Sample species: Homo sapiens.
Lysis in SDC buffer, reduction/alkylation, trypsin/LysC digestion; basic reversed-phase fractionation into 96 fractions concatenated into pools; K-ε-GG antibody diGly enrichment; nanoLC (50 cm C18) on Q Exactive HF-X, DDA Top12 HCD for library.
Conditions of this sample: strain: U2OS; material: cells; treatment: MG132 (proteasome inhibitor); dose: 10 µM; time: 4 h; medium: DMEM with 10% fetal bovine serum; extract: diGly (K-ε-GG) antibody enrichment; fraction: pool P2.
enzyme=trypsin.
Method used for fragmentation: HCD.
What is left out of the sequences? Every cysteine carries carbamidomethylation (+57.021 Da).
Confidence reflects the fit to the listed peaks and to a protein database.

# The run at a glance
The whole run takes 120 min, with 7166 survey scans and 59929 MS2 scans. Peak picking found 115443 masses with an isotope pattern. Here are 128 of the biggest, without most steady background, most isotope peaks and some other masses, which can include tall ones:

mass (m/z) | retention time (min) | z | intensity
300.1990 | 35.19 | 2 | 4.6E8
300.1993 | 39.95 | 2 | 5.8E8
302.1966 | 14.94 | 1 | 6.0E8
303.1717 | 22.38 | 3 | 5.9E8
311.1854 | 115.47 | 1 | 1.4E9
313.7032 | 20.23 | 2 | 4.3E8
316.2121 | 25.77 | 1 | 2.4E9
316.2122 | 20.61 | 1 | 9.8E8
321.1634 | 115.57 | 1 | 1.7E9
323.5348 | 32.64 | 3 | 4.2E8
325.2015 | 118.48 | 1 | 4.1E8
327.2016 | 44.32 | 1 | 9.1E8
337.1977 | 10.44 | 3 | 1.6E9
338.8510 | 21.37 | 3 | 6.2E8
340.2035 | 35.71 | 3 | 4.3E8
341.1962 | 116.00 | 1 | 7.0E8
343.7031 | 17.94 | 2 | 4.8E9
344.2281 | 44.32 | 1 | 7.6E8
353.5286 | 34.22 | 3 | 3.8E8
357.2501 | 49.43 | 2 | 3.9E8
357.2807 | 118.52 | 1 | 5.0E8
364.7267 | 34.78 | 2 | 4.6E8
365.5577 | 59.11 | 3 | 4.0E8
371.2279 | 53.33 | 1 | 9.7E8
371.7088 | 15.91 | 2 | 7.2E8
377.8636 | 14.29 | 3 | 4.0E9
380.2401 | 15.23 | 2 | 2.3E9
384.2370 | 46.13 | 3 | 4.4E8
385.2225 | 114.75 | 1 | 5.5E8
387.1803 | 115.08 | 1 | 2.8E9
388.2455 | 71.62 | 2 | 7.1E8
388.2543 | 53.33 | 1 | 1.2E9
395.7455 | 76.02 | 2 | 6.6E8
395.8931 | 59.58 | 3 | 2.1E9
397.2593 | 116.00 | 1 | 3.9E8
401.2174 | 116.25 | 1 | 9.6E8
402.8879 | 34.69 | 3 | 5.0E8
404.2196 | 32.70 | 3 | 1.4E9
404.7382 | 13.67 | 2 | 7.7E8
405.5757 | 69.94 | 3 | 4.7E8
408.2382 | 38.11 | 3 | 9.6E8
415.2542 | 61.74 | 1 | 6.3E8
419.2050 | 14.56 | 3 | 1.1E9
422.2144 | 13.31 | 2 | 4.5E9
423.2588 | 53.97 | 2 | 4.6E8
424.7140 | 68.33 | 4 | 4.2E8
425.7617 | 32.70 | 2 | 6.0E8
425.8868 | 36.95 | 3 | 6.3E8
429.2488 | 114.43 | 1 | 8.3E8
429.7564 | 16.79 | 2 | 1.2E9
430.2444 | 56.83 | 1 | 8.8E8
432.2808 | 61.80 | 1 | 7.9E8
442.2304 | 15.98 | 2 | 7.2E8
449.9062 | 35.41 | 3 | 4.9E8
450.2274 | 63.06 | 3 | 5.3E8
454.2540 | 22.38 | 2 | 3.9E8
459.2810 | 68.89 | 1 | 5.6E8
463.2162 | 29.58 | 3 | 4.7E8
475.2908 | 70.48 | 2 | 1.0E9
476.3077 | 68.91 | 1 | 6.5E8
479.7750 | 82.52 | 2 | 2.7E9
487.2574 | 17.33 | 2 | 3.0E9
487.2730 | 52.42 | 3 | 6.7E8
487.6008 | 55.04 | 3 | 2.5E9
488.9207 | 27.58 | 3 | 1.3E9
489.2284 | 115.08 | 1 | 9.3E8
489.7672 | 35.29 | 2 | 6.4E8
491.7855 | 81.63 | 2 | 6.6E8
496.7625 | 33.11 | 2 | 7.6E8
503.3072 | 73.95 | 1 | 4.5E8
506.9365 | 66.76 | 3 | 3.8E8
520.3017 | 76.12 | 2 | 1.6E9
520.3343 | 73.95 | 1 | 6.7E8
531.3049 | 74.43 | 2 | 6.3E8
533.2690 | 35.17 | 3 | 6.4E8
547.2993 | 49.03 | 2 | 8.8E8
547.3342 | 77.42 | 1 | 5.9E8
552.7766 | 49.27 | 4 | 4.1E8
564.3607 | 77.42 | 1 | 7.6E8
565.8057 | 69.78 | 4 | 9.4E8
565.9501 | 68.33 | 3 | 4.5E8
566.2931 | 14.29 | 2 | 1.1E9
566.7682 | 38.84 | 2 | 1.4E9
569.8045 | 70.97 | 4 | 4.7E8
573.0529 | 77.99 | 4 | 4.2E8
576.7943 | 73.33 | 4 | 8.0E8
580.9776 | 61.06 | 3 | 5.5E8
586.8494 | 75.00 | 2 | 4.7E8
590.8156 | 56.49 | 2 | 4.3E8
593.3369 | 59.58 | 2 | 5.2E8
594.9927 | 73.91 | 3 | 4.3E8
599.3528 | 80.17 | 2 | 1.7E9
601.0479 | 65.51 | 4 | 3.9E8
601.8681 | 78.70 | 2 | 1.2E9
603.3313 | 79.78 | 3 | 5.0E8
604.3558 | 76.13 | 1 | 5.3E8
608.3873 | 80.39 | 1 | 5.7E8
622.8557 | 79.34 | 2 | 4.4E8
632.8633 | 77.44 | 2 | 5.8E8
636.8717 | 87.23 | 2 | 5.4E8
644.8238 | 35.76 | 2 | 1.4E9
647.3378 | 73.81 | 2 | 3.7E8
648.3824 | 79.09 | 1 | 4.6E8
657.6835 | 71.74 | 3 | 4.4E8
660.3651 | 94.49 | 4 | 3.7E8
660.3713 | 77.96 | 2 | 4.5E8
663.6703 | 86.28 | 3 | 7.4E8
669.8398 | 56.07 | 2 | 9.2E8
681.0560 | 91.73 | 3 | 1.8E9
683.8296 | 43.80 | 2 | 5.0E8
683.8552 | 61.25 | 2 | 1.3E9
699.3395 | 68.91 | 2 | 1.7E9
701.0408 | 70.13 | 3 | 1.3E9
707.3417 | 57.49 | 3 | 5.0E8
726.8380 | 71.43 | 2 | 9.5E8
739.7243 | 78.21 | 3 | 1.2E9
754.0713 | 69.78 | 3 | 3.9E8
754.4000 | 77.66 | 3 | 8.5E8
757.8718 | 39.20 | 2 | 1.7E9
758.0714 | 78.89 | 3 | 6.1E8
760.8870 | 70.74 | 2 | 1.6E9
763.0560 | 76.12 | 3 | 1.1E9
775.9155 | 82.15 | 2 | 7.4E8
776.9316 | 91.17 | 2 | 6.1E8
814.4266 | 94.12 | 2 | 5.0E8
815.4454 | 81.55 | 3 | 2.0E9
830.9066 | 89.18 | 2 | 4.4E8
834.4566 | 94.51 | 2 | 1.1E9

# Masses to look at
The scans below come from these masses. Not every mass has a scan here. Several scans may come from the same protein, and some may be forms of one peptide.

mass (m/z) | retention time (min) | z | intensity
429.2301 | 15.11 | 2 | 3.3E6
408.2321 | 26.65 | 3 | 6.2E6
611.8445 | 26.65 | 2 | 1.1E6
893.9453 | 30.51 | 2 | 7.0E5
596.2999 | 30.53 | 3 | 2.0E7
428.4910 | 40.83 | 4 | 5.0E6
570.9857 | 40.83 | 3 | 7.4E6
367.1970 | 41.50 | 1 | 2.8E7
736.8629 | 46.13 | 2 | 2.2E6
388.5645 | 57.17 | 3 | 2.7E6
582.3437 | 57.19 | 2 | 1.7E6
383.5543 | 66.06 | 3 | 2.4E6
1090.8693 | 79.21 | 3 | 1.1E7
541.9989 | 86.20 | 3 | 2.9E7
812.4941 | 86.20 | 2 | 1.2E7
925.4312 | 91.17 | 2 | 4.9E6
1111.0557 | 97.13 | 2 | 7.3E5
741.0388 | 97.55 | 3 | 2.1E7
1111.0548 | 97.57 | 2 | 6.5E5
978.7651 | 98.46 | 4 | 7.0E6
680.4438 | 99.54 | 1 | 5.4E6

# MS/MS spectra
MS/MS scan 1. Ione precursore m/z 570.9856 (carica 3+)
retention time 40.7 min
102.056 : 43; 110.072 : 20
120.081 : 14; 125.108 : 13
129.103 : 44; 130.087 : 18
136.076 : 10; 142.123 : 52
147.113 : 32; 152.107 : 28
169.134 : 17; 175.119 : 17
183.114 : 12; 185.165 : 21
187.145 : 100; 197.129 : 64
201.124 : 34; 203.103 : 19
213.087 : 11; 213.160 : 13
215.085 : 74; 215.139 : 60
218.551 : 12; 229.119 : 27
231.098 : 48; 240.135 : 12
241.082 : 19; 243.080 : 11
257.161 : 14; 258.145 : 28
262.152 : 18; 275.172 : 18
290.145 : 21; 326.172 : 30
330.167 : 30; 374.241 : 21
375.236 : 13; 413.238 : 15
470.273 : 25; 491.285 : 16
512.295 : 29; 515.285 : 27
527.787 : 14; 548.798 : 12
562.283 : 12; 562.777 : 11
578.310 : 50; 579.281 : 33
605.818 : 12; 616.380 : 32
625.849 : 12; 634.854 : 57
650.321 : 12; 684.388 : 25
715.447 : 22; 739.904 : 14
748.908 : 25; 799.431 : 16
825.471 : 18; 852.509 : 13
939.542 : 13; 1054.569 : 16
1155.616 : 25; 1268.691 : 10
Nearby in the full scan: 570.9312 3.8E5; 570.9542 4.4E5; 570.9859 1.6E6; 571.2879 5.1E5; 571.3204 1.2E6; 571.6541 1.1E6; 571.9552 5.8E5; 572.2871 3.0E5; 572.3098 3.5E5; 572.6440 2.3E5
Fragment assignments:
imm. E	102.056
imm. H	110.072
y(1)-H2O	129.103
y(1)-NH3	130.087
y(1)	147.113
int VL-CO	185.165
a(2)	187.145
b(2)-H2O	197.129
int EV-CO	201.124
int TE-CO	203.103
int TE-H2O	213.087
int VL	213.160
b(2)	215.139
int EV	229.119
int TE	231.098
y(2)-H2O	257.161
y(2)-NH3	258.145
y(2)	275.172
b(3)-H2O	326.172
int TEV	330.167
y(3)	374.241
y(7)++	470.273
y(8)++	527.787
y(9)++	578.310
y(4)	616.380
y(10)-H2O++	625.849
y(10)++	634.854
y(11)++	684.388
y(5)	715.447
y(12)-H2O++	739.904
y(12)++	748.908
y(13)++	799.431
y(6)	852.509
y(7)	939.542
y(8)	1054.569
y(9)	1155.616
y(10)	1268.691
Likeliest peptide: LTEVLTDSHVK(+114.04)VQK, probability 99%
From: Stalled ribosome sensor GCN1 (GCN1, Q92616)

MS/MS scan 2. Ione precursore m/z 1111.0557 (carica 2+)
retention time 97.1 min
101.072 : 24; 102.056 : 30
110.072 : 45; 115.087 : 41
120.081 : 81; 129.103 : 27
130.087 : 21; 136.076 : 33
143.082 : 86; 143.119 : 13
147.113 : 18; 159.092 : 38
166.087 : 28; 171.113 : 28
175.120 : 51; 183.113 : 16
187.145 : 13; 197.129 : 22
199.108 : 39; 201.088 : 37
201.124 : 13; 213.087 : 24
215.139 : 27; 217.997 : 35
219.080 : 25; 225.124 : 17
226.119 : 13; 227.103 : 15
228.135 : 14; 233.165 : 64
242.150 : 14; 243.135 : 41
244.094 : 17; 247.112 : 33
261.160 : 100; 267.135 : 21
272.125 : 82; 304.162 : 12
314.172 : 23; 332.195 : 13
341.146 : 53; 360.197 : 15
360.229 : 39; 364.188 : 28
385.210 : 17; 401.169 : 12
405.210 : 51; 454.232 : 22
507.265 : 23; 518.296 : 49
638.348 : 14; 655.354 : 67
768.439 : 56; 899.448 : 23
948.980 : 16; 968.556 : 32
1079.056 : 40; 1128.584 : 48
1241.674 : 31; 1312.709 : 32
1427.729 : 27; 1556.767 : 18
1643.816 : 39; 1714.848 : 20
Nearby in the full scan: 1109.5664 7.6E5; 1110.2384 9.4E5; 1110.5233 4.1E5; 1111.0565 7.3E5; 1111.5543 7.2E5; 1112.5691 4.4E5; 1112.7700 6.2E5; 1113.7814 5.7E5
Fragment assignments:
imm. E	102.056
imm. H	110.072
imm. F	120.081
y(1)	175.120
int TV-H2O	183.113
int LT-CO	187.145
int LT-H2O	197.129
int TV	201.124
int LT	215.139
int M(+15.99)A	219.080
a(2)	233.165
int VM(+15.99)	247.112
b(2)	261.160
y(2)	304.162
int LVM(+15.99)	360.197
b(3)	360.229
y(3)	405.210
b(4)	507.265
y(4)	518.296
y(5)	655.354
y(6)	768.439
y(8)	968.556
p-CH4SO++	1079.056
y(9)	1128.584
y(10)	1241.674
y(11)	1312.709
y(12)	1427.729
y(13)	1556.767
y(14)	1643.816
y(15)	1714.848
Likeliest peptide: FLVM(+15.99)ASEDALCTVLHLTER, probability 99%
From: Stalled ribosome sensor GCN1 (GCN1, Q92616)

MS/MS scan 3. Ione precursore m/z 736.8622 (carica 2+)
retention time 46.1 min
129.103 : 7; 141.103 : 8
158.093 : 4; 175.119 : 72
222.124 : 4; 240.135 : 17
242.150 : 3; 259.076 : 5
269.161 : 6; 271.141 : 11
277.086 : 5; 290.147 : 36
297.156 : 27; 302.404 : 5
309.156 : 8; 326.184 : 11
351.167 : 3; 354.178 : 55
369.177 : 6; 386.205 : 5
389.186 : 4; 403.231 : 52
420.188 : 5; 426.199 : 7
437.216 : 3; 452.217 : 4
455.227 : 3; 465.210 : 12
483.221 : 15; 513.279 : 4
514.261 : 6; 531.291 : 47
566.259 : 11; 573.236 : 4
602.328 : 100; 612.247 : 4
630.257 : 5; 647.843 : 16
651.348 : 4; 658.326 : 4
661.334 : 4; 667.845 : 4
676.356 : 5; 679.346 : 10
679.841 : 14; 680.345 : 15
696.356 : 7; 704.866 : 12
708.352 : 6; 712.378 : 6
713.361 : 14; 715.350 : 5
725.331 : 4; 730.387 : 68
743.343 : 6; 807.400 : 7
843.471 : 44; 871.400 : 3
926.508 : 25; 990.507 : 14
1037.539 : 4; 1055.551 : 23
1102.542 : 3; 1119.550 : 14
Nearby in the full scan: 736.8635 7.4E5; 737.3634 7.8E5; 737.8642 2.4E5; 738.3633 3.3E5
Fragment assignments:
y(1)-NH3	158.093
y(1)	175.119
int LQ	242.150
int EM(+15.99)-H2O	259.076
int EM(+15.99)	277.086
y(2)	290.147
a(2)	326.184
b(2)	354.178
y(3)-NH3	386.205
int M(+15.99)LQ	389.186
y(3)	403.231
a(3)	455.227
b(3)-H2O	465.210
b(3)	483.221
y(4)-H2O	513.279
y(4)-NH3	514.261
y(4)	531.291
b(4)-CH4SO	566.259
y(5)	602.328
b(4)-H2O	612.247
b(4)	630.257
b(5)-CH4SO	679.346
p-CH4SO++	704.866
y(6)-H2O	712.378
y(6)-NH3	713.361
a(5)	715.350
b(5)-H2O	725.331
y(6)	730.387
b(5)	743.343
b(6)-CH4SO	807.400
y(7)	843.471
b(6)	871.400
y(8)-CH4SO	926.508
y(8)	990.507
y(9)-CH4SO	1055.551
y(9)	1119.550
Likeliest peptide: (-17.03)-QK(+114.04)EM(+15.99)LQAQLDR, probability 99%
From: Stalled ribosome sensor GCN1 (GCN1, Q92616)

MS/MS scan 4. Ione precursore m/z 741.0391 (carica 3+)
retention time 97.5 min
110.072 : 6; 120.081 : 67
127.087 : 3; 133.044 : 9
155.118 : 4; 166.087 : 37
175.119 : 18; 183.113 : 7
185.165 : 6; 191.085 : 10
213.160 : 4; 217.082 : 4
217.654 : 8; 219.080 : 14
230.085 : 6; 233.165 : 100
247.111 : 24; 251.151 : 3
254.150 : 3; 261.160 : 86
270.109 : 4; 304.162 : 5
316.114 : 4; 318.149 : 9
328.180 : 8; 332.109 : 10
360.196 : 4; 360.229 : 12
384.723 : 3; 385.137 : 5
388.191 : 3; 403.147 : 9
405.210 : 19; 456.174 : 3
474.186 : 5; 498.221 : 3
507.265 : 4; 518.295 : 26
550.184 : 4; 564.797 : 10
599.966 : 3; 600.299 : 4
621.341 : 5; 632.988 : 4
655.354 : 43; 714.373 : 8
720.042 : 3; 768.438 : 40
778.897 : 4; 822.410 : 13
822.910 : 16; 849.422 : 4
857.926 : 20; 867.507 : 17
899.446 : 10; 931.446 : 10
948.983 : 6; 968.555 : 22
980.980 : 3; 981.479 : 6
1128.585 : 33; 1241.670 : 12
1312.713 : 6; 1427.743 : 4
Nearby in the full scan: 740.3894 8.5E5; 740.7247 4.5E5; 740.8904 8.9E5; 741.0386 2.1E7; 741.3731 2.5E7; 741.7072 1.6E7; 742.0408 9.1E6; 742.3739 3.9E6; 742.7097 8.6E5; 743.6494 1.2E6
The same neutral mass as scan 2, in a different charge state and at about the same time. The peaks in common include that scan's y(4), y(5), y(6), y(8), y(9), y(10), y(11) and y(12).
Fragment assignments:
imm. H	110.072
imm. F	120.081
imm. C(cam)	133.044
y(1)	175.119
int LV-CO	185.165
int M(+15.99)A-CO	191.085
int LV	213.160
int SE	217.082
int M(+15.99)A	219.080
a(2)	233.165
int VM(+15.99)	247.111
int LH	251.151
b(2)	261.160
y(2)	304.162
int EDA	316.114
int VM(+15.99)A	318.149
y(5)++	328.180
int SED	332.109
int LVM(+15.99)	360.196
b(3)	360.229
y(6)++	384.723
int ASED	403.147
y(3)	405.210
b(4)	507.265
y(4)	518.295
y(9)++	564.797
y(10)++	621.341
y(5)	655.354
y(12)++	714.373
y(6)	768.438
y(13)++	778.897
y(14)++	822.410
y(14)++ isotope	822.910
y(15)-NH3++	849.422
y(15)++	857.926
y(7)	867.507
y(16)-CH4SO++	899.446
y(16)++	931.446
y(17)-CH4SO++	948.983
y(8)	968.555
y(17)++	980.980
y(17)++ isotope	981.479
y(9)	1128.585
y(10)	1241.670
y(11)	1312.713
y(12)	1427.743
Likeliest peptide: FLVM(+15.99)ASEDALCTVLHLTER, probability 99%
From: Stalled ribosome sensor GCN1 (GCN1, Q92616)

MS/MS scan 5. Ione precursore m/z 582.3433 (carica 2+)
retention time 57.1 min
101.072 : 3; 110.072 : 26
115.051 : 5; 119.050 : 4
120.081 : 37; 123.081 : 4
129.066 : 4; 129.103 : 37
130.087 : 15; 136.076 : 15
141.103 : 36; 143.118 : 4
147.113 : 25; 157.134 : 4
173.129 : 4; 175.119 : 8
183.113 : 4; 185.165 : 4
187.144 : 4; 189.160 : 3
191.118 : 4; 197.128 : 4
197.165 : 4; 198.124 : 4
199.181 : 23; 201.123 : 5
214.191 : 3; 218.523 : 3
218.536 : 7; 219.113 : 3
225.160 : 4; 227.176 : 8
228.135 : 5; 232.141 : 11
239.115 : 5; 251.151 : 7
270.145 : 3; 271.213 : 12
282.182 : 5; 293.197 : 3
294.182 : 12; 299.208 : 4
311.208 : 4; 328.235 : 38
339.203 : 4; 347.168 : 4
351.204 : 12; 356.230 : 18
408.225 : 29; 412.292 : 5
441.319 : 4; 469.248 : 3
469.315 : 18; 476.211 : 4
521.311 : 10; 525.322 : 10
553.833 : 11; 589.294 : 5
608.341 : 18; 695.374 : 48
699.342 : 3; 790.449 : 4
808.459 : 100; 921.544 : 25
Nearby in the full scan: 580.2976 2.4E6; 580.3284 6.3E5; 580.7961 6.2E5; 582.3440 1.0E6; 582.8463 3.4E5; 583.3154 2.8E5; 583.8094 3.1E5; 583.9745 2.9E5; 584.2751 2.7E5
Fragment assignments:
int GG	115.051
imm. F	120.081
y(1)-H2O	129.103
y(1)-NH3	130.087
y(1)	147.113
int LS-CO	173.129
int LS-H2O	183.113
int LL-CO	199.181
int LS	201.123
int LL	227.176
int LGG	228.135
y(2)	294.182
a(2)	328.235
b(2)-NH3	339.203
y(3)	351.204
b(2)	356.230
y(4)	408.225
a(3)	441.319
b(3)	469.315
y(5)	521.311
y(6)	608.341
y(7)	695.374
y(8)-H2O	790.449
y(8)	808.459
y(9)	921.544
Likeliest peptide: K(+114.04)LLSSLGGFK, probability 99%
From: Stalled ribosome sensor GCN1 (GCN1, Q92616)

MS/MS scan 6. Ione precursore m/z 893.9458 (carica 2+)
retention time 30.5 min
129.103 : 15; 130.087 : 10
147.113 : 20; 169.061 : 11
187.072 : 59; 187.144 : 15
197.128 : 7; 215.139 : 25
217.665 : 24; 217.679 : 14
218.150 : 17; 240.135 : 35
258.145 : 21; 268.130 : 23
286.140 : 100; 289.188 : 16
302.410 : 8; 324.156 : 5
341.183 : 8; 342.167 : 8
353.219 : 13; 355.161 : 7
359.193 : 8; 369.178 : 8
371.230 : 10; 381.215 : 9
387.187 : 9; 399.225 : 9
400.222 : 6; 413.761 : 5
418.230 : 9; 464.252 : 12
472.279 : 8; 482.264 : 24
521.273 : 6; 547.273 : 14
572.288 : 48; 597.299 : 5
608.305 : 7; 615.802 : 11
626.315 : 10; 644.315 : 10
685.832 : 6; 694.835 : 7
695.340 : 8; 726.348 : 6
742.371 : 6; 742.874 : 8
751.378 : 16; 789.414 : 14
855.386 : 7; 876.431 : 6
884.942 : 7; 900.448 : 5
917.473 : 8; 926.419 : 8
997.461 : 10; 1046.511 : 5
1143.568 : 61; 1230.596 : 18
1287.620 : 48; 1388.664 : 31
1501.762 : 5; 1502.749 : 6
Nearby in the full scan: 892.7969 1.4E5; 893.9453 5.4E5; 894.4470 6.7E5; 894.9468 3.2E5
Fragment assignments:
y(1)-H2O	129.103
y(1)-NH3	130.087
y(1)	147.113
b(2)-H2O	169.061
b(2)	187.072
int LT-CO	187.144
int LT-H2O	197.128
int LT	215.139
y(2)	218.150
a(3)	258.145
b(3)-H2O	268.130
b(3)	286.140
y(3)	289.188
int PEQ	355.161
int LTGS	359.193
a(4)	371.230
b(4)-H2O	381.215
b(4)	399.225
y(4)-H2O	400.222
y(4)	418.230
b(5)-H2O	482.264
y(5)	547.273
y(9)++	572.288
int PEQK(+114.04)	597.299
y(10)++	615.802
b(7)-H2O	626.315
y(12)-H2O++	685.832
y(12)++	694.835
y(12)++ isotope	695.340
int PEQK(+114.04)E	726.348
y(13)-H2O++	742.371
y(13)-NH3++	742.874
y(13)++	751.378
y(6)	789.414
int PEQK(+114.04)EE	855.386
p-H2O++	884.942
y(7)-NH3	900.448
y(7)	917.473
y(8)	1046.511
y(9)	1143.568
y(10)	1230.596
y(11)	1287.620
y(12)	1388.664
y(13)	1501.762
Likeliest peptide: EGVLTGSPEQK(+114.04)EEAAK, probability 99%
From: Stalled ribosome sensor GCN1 (GCN1, Q92616)

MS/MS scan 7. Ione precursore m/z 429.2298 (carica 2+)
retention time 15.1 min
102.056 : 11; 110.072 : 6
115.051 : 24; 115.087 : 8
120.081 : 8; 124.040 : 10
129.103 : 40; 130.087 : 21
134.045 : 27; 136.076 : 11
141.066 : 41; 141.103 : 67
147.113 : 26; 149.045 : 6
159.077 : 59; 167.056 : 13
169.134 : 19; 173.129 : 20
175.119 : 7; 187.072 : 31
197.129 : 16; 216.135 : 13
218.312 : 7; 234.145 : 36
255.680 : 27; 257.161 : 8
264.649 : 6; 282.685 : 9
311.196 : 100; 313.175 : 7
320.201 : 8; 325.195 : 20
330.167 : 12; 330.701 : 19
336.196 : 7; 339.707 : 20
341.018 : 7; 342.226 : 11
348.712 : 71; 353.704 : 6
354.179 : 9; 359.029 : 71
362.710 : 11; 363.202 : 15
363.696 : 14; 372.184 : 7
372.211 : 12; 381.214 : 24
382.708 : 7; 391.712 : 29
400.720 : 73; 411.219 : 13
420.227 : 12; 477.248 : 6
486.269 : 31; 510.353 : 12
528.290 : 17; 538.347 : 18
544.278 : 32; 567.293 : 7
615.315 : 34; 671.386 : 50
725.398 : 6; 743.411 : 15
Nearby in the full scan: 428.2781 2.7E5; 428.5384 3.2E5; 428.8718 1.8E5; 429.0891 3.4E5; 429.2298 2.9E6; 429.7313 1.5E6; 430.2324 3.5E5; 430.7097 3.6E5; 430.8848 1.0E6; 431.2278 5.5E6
Fragment assignments:
imm. F	120.081
y(1)-H2O	129.103
y(1)-NH3	130.087
imm. Y	136.076
y(1)	147.113
y(3)-H2O	363.202
y(6)-NH3++	363.696
y(6)++	372.211
y(3)	381.214
p-H2O++	420.227
b(4)	477.248
y(4)	544.278
y(5)	615.315
y(6)-H2O	725.398
y(6)	743.411
Likeliest peptide: NKAYSFK, probability 85%; or NKAYFSK, probability 10%
From: Stalled ribosome sensor GCN1 (GCN1, Q92616)

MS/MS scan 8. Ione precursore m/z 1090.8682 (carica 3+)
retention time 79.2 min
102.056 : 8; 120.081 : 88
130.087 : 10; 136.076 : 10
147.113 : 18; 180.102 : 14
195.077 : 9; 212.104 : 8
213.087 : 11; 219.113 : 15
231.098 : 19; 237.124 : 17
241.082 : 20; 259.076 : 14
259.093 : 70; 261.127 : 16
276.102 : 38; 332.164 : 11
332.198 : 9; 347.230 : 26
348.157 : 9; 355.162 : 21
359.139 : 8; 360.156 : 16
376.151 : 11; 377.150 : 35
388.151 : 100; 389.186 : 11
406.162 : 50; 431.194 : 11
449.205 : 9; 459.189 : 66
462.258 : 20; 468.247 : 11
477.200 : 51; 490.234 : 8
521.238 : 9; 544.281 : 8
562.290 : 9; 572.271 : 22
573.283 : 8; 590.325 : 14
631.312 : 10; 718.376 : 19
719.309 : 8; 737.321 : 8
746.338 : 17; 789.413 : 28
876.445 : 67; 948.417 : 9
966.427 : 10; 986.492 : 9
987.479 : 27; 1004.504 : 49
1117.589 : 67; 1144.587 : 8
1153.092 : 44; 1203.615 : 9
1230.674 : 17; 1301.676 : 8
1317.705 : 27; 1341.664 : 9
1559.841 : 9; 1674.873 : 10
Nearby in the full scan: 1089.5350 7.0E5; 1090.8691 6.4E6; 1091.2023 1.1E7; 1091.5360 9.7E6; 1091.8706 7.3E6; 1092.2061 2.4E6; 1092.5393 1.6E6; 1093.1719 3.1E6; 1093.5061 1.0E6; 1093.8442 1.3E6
Fragment assignments:
a(1)	102.056
imm. F	120.081
y(1)-NH3	130.087
imm. Y	136.076
y(1)	147.113
int FA	219.113
a(2)	231.098
b(2)-H2O	241.082
b(2)	259.093
int IM(+15.99)	261.127
int M(+15.99)Q	276.102
int AIM(+15.99)	332.164
int FAI	332.198
y(3)	347.230
int EFA	348.157
int PAGE	355.162
int M(+15.99)QT-H2O	359.139
int M(+15.99)QT	377.150
b(3)-H2O	388.151
int IM(+15.99)Q	389.186
b(3)	406.162
a(4)	449.205
b(4)-H2O	459.189
y(4)	462.258
int PAGEL	468.247
b(4)	477.200
int IM(+15.99)QT	490.234
int YDK(+114.04)	521.238
b(5)-H2O	572.271
int PAGELY	631.312
y(6)	718.376
b(6)-H2O	719.309
b(6)	737.321
y(7)	789.413
y(8)	876.445
b(8)-H2O	948.417
b(8)	966.427
y(9)-H2O	986.492
y(9)-NH3	987.479
y(9)	1004.504
y(10)	1117.589
y(20)-NH3++	1144.587
y(20)++	1153.092
y(21)++	1203.615
y(11)	1230.674
y(12)	1317.705
y(13)	1559.841
y(14)	1674.873
Likeliest peptide: EEFAIM(+15.99)QTPAGELYDK(+114.04)SIIQSAQQDSIK, probability 99%
From: Stalled ribosome sensor GCN1 (GCN1, Q92616)

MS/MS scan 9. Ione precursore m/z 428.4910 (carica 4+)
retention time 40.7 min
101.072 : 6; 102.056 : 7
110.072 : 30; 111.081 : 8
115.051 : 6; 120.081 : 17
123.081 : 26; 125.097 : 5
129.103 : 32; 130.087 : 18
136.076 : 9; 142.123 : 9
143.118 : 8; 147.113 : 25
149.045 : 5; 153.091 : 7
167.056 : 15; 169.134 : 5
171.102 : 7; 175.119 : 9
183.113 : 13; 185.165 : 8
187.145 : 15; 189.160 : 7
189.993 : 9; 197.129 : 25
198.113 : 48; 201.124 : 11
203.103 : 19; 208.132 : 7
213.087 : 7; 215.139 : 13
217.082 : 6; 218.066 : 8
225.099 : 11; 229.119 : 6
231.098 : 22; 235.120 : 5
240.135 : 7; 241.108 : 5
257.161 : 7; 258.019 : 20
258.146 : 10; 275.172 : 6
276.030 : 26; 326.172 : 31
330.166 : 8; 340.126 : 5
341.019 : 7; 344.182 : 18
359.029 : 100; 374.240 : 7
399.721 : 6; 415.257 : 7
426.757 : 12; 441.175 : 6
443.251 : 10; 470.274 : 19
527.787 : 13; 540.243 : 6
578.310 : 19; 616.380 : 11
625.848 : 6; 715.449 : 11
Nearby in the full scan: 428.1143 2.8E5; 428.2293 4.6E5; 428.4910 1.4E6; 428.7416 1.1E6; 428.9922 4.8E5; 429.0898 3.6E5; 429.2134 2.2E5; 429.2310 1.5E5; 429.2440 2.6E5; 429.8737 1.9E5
The same neutral mass as scan 1, at another charge and at about the same time. Recurring here: scan 1's y(1), y(2), y(3), y(4), y(5), y(7)++, y(8)++ and y(9)++.
Fragment assignments:
imm. Q	101.072
imm. E	102.056
imm. H	110.072
y(1)-H2O	129.103
y(1)-NH3	130.087
y(1)	147.113
a(2)	187.145
b(2)-H2O	197.129
b(2)	215.139
y(2)-H2O	257.161
y(2)-NH3	258.146
y(2)	275.172
b(3)-H2O	326.172
int TEV	330.166
int DSH	340.126
b(3)	344.182
y(3)	374.240
a(4)	415.257
y(6)++	426.757
int TDSH	441.175
b(4)	443.251
y(7)++	470.274
y(8)++	527.787
y(9)++	578.310
y(4)	616.380
y(10)-H2O++	625.848
y(5)	715.449
Likeliest peptide: LTEVLTDSHVK(+114.04)VQK, probability 99%
From: Stalled ribosome sensor GCN1 (GCN1, Q92616)

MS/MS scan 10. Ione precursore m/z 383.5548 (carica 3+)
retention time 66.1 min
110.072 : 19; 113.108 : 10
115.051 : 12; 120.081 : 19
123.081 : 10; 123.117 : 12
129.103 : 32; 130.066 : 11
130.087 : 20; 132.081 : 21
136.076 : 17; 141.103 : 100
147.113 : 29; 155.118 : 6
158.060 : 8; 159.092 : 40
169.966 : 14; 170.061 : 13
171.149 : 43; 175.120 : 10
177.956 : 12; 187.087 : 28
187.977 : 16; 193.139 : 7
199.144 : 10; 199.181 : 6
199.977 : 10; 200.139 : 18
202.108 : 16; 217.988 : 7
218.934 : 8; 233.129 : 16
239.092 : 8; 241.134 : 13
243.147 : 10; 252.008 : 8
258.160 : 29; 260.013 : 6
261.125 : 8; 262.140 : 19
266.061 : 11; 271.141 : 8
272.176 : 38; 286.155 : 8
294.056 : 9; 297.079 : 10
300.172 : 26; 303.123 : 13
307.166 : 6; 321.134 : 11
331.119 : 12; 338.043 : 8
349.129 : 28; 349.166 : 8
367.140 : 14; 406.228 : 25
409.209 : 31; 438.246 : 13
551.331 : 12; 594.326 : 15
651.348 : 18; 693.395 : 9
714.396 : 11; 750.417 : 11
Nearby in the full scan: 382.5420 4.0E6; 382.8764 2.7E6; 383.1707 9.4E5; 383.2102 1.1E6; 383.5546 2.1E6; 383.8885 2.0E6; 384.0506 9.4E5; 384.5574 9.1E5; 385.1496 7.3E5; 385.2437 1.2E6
Fragment assignments:
imm. F	120.081
y(1)-H2O	129.103
y(1)-NH3	130.087
y(1)	147.113
imm. W	159.092
y(2)	262.140
a(2)	272.176
b(2)	300.172
y(3)	409.209
y(4)	651.348
y(5)	750.417
Likeliest peptide: LWVVK(+114.04)FDK, probability 99%
From: Stalled ribosome sensor GCN1 (GCN1, Q92616)

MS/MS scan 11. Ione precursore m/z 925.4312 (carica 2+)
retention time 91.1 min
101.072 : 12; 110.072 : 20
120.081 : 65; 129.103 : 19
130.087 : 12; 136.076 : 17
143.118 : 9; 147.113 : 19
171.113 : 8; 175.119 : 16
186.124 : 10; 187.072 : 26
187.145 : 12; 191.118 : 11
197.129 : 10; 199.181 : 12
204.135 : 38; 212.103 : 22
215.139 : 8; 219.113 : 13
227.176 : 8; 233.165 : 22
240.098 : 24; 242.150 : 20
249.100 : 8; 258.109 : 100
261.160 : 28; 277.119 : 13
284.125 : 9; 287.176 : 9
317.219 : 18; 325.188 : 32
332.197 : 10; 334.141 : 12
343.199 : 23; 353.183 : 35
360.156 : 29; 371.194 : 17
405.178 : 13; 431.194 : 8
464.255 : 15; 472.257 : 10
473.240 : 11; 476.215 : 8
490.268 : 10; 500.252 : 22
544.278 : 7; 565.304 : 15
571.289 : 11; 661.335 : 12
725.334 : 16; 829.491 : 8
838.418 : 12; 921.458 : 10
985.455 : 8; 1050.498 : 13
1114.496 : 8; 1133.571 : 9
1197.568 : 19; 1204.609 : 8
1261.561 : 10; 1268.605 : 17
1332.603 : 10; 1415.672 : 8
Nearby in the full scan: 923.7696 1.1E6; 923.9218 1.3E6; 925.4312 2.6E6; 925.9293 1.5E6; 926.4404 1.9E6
Fragment assignments:
imm. F	120.081
y(1)-H2O	129.103
y(1)-NH3	130.087
int LG-CO	143.118
y(1)	147.113
int LG	171.113
y(2)-H2O	186.124
b(2)	187.072
int FA-CO	191.118
y(2)	204.135
int FA	219.113
int LF-CO	233.165
b(3)-H2O	240.098
int GAL	242.150
b(3)	258.109
int LF	261.160
int FE	277.119
y(3)	317.219
int ALF	332.197
a(4)	343.199
b(4)-H2O	353.183
b(4)	371.194
y(4)	464.255
b(5)-H2O	500.252
y(5)	565.304
b(6)-H2O	571.289
y(6)-CH4SO	661.335
y(6)	725.334
y(7)	838.418
y(8)-CH4SO	921.458
y(8)	985.455
y(9)-CH4SO	1050.498
y(9)	1114.496
y(10)-CH4SO	1197.568
y(10)	1261.561
y(11)-CH4SO	1268.605
y(11)	1332.603
y(12)-CH4SO	1415.672
Likeliest peptide: EGALFAFEM(+15.99)LCTM(+15.99)LGK, probability 99%
From: Stalled ribosome sensor GCN1 (GCN1, Q92616)

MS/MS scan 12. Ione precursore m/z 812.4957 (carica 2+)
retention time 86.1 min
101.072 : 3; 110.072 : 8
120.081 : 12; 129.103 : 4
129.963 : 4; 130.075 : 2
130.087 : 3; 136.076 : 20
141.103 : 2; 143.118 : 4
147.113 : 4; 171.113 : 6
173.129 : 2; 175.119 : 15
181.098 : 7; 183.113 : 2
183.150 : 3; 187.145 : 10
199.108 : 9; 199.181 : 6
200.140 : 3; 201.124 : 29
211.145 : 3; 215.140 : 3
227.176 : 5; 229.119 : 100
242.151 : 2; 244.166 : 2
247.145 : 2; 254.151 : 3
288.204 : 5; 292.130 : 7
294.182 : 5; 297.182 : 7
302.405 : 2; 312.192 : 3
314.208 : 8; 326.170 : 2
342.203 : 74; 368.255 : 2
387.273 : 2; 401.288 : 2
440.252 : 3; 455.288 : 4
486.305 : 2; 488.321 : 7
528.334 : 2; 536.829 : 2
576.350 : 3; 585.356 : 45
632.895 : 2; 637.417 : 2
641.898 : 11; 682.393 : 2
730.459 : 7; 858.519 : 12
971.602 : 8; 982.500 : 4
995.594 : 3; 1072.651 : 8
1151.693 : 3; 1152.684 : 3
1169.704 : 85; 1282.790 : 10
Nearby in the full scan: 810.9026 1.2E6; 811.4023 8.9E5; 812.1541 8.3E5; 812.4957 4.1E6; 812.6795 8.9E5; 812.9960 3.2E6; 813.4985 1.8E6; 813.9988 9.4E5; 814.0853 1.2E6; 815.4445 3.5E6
Fragment assignments:
imm. Q	101.072
int PT-CO	171.113
y(1)	175.119
int PT-H2O	181.098
int LP-CO	183.150
int TI-CO	187.145
int PT	199.108
int LI-CO	199.181
a(2)	201.124
int LP	211.145
int TI	215.140
int LI	227.176
b(2)	229.119
int IQ	242.151
y(2)	288.204
int LPT-H2O	294.182
int LPT	312.192
a(3)	314.208
b(3)	342.203
y(3)	401.288
int PTIQ	440.252
b(4)	455.288
y(7)++	486.305
y(4)	488.321
y(8)++	536.829
y(9)-H2O++	576.350
y(9)++	585.356
y(10)-H2O++	632.895
y(10)++	641.898
int PTIQK(+114.04)	682.393
y(5)	730.459
y(6)	858.519
y(7)	971.602
y(8)	1072.651
y(9)-H2O	1151.693
y(9)-NH3	1152.684
y(9)	1169.704
y(10)	1282.790
Likeliest peptide: DLILPTIQK(+114.04)SLLR, probability 99%
From: Stalled ribosome sensor GCN1 (GCN1, Q92616)

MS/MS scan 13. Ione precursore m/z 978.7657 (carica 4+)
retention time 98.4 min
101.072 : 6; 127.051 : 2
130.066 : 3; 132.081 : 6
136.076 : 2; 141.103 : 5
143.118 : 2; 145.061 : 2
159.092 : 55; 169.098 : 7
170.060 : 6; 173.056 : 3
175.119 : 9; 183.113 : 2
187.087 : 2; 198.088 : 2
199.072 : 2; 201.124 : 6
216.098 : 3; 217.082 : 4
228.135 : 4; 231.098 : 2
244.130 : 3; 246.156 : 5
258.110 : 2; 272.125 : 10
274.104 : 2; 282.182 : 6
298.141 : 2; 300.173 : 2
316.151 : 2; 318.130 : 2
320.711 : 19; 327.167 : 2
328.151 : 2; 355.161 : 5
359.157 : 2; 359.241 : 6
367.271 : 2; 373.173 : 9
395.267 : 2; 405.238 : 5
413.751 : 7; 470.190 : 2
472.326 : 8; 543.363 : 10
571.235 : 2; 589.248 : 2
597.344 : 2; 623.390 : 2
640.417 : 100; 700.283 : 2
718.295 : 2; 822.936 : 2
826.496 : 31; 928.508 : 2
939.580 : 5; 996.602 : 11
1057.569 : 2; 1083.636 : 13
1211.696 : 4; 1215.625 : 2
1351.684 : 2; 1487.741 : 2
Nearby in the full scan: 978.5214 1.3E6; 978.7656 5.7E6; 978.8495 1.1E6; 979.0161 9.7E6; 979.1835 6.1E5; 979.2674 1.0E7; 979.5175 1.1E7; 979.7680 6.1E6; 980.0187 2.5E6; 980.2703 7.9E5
Fragment assignments:
imm. Q	101.072
int PA-CO	141.103
a(2)	145.061
imm. W	159.092
int PA	169.098
b(2)	173.056
y(1)	175.119
int VT-H2O	183.113
int QS-H2O	198.088
int TD-H2O	199.072
int VT	201.124
int QS	216.098
int TD	217.082
int VQ	228.135
int TE	231.098
a(3)	244.130
y(2)	246.156
int EQ	258.110
b(3)	272.125
int PAL	282.182
int DVT-H2O	298.141
int LW	300.173
int DVT	316.151
int TDT	318.130
y(6)++	320.711
b(4)-H2O	355.161
int TEQ	359.157
y(3)	359.241
b(4)	373.173
int PALL	395.267
y(7)-NH3++	405.238
y(7)++	413.751
b(5)-H2O	470.190
y(4)	472.326
y(5)	543.363
b(6)-H2O	571.235
b(6)	589.248
y(11)-H2O++	597.344
y(6)-NH3	623.390
y(6)	640.417
b(7)-H2O	700.283
b(7)	718.295
y(7)	826.496
y(8)	939.580
y(9)	996.602
y(10)	1083.636
y(11)	1211.696
Likeliest peptide: GDVTDTEQLAQEM(+15.99)LIISHHPSLVAVQSGLWPALLAR, probability 90%
From: Stalled ribosome sensor GCN1 (GCN1, Q92616)

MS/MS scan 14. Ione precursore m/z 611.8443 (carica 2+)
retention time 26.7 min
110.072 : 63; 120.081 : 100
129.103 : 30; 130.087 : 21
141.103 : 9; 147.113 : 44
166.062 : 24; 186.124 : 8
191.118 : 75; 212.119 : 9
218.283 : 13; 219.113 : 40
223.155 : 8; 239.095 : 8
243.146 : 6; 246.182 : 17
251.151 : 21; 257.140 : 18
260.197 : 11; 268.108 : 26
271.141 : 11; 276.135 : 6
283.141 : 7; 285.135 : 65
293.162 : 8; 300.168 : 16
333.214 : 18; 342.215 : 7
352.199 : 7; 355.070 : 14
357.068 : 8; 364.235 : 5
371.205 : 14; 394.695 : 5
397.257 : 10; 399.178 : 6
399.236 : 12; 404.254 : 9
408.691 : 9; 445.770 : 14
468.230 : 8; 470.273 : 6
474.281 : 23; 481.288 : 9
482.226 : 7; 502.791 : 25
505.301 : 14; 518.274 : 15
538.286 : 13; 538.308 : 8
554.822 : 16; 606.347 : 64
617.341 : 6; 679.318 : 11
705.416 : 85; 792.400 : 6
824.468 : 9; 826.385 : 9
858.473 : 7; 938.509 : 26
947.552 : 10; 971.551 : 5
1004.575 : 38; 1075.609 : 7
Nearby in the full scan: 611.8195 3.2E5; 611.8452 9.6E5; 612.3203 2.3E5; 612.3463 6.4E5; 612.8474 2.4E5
Fragment assignments:
imm. F	120.081
y(1)-H2O	129.103
y(1)-NH3	130.087
y(1)	147.113
a(2)	191.118
b(2)	219.113
y(2)	246.182
b(3)	276.135
b(5)-H2O++	300.168
y(3)	333.214
int K(+114.04)V	342.215
int AGK(+114.04)	371.205
int GK(+114.04)V	399.236
y(4)	404.254
int AGK(+114.04)V	470.273
y(8)++	474.281
y(9)++	502.791
y(5)	505.301
b(4)	518.274
y(10)++	538.308
y(6)	606.347
b(5)	617.341
y(7)	705.416
y(8)	947.552
y(9)	1004.575
y(10)	1075.609
Likeliest peptide: FAGK(+114.04)VTTASVK, probability 99%
From: Stalled ribosome sensor GCN1 (GCN1, Q92616)
Further peaks fit a co-eluting peptide: FHNELNAHIK [z=2] - y(2) 260.197, b(2) 285.135, y(3) 397.257, b(3) 399.178, y(7) 824.468, b(7) 826.385, y(8) 938.509

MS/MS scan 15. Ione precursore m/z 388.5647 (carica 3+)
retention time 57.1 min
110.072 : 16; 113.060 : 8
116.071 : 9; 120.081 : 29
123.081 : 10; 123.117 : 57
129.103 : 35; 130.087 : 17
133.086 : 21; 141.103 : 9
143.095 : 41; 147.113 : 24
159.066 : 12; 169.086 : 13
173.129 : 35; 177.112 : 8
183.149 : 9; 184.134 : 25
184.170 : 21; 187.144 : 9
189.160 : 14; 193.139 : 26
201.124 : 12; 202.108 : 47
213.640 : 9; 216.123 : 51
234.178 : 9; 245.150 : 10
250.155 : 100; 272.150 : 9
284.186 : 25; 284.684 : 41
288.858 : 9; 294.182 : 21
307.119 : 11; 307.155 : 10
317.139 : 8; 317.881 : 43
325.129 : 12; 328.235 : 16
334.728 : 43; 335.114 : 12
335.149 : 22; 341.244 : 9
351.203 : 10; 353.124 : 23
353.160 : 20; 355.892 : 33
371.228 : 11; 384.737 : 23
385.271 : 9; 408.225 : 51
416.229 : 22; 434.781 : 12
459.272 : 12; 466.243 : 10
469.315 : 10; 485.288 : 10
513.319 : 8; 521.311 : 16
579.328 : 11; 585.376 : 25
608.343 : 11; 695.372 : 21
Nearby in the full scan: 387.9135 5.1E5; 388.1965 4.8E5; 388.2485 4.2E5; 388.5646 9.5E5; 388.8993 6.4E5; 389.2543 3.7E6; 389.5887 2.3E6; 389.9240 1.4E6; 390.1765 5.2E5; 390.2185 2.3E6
Same neutral mass as scan 5, at another charge and at about the same time. The peaks in common include that scan's b(3), y(1), y(2), y(3), y(4), y(5), y(6) and y(7).
Fragment assignments:
imm. F	120.081
y(1)-H2O	129.103
y(1)-NH3	130.087
y(1)	147.113
y(2)	294.182
a(2)	328.235
y(3)	351.203
y(4)	408.225
b(3)	469.315
y(5)	521.311
y(6)	608.343
y(7)	695.372
Likeliest peptide: K(+114.04)LLSSLGGFK, probability 99%
From: Stalled ribosome sensor GCN1 (GCN1, Q92616)

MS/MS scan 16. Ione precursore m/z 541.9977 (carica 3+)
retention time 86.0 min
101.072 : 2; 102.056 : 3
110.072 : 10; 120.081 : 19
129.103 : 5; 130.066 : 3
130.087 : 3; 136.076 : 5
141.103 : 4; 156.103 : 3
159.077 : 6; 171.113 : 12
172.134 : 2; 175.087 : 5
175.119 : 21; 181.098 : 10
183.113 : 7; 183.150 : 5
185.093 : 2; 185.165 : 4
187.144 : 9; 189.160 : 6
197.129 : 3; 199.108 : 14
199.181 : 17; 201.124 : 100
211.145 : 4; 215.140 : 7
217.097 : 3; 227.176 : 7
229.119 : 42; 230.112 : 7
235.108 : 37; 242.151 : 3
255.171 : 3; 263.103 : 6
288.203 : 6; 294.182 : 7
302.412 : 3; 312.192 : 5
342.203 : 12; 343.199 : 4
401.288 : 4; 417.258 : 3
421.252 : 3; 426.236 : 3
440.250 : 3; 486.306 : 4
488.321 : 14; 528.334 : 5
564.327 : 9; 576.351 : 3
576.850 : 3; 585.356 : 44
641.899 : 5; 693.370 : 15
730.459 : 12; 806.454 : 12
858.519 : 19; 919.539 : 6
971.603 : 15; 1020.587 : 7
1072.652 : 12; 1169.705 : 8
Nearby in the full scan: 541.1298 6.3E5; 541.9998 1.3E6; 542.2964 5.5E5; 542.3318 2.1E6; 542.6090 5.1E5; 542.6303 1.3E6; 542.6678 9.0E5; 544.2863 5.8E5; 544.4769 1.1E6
Same neutral mass as scan 12, in a different charge state and at about the same time. Shared peaks include that scan's y(5), y(6), y(7), y(7)++, y(8), y(9), y(9)++ and y(10)++.
Fragment assignments:
imm. Q	101.072
int PT-CO	171.113
y(1)	175.119
int PT-H2O	181.098
int LP-CO	183.150
int TI-CO	187.144
int TI-H2O	197.129
int PT	199.108
int LI-CO	199.181
a(2)	201.124
int LP	211.145
int TI	215.140
int LI	227.176
b(2)	229.119
int IQ	242.151
y(2)	288.203
int LPT-H2O	294.182
int LPT	312.192
b(3)	342.203
int TIQ	343.199
y(3)	401.288
y(6)-NH3++	421.252
int PTIQ	440.250
y(7)++	486.306
y(4)	488.321
y(9)-H2O++	576.351
y(9)-H2O++ isotope	576.850
y(9)++	585.356
y(10)++	641.899
y(5)	730.459
y(6)	858.519
y(7)	971.603
y(8)	1072.652
y(9)	1169.705
Likeliest peptide: DLILPTIQK(+114.04)SLLR, probability 99%
From: Stalled ribosome sensor GCN1 (GCN1, Q92616)

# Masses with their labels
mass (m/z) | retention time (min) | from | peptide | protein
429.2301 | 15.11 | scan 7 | NKAYSFK | GCN1
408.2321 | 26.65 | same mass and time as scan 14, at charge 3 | FAGK(+114.04)VTTASVK | GCN1
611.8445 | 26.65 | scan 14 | FAGK(+114.04)VTTASVK | GCN1
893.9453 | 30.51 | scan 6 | EGVLTGSPEQK(+114.04)EEAAK | GCN1
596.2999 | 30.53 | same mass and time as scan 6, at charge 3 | EGVLTGSPEQK(+114.04)EEAAK | GCN1
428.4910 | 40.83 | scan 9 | LTEVLTDSHVK(+114.04)VQK | GCN1
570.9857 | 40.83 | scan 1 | LTEVLTDSHVK(+114.04)VQK | GCN1
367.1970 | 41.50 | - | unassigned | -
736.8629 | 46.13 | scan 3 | (-17.03)-QK(+114.04)EM(+15.99)LQAQLDR | GCN1
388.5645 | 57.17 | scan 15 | K(+114.04)LLSSLGGFK | GCN1
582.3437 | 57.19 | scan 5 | K(+114.04)LLSSLGGFK | GCN1
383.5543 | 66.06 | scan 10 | LWVVK(+114.04)FDK | GCN1
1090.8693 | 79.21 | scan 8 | EEFAIM(+15.99)QTPAGELYDK(+114.04)SIIQSAQQDSIK | GCN1
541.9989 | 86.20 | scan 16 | DLILPTIQK(+114.04)SLLR | GCN1
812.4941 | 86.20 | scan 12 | DLILPTIQK(+114.04)SLLR | GCN1
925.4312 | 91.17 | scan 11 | EGALFAFEM(+15.99)LCTM(+15.99)LGK | GCN1
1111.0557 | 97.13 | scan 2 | FLVM(+15.99)ASEDALCTVLHLTER | GCN1
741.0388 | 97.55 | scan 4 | FLVM(+15.99)ASEDALCTVLHLTER | GCN1
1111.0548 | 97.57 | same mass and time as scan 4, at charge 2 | FLVM(+15.99)ASEDALCTVLHLTER | GCN1
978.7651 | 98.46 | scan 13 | GDVTDTEQLAQEM(+15.99)LIISHHPSLVAVQSGLWPALLAR | GCN1
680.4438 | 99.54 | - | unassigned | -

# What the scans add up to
- Scans 1, 2, 3, 4, 5, 6, 7, 8, 9, 10, 11, 12, 13, 14, 15 and 16: 12 peptides of Stalled ribosome sensor GCN1 (GCN1, Q92616). These scans cover residues 14-24, 260-272, 530-548, 590-599, 658-693, 761-788, 796-802, 830-840, 1130-1137, 1436-1451, 1543-1556 and 2270-2285 of its 2671 residues.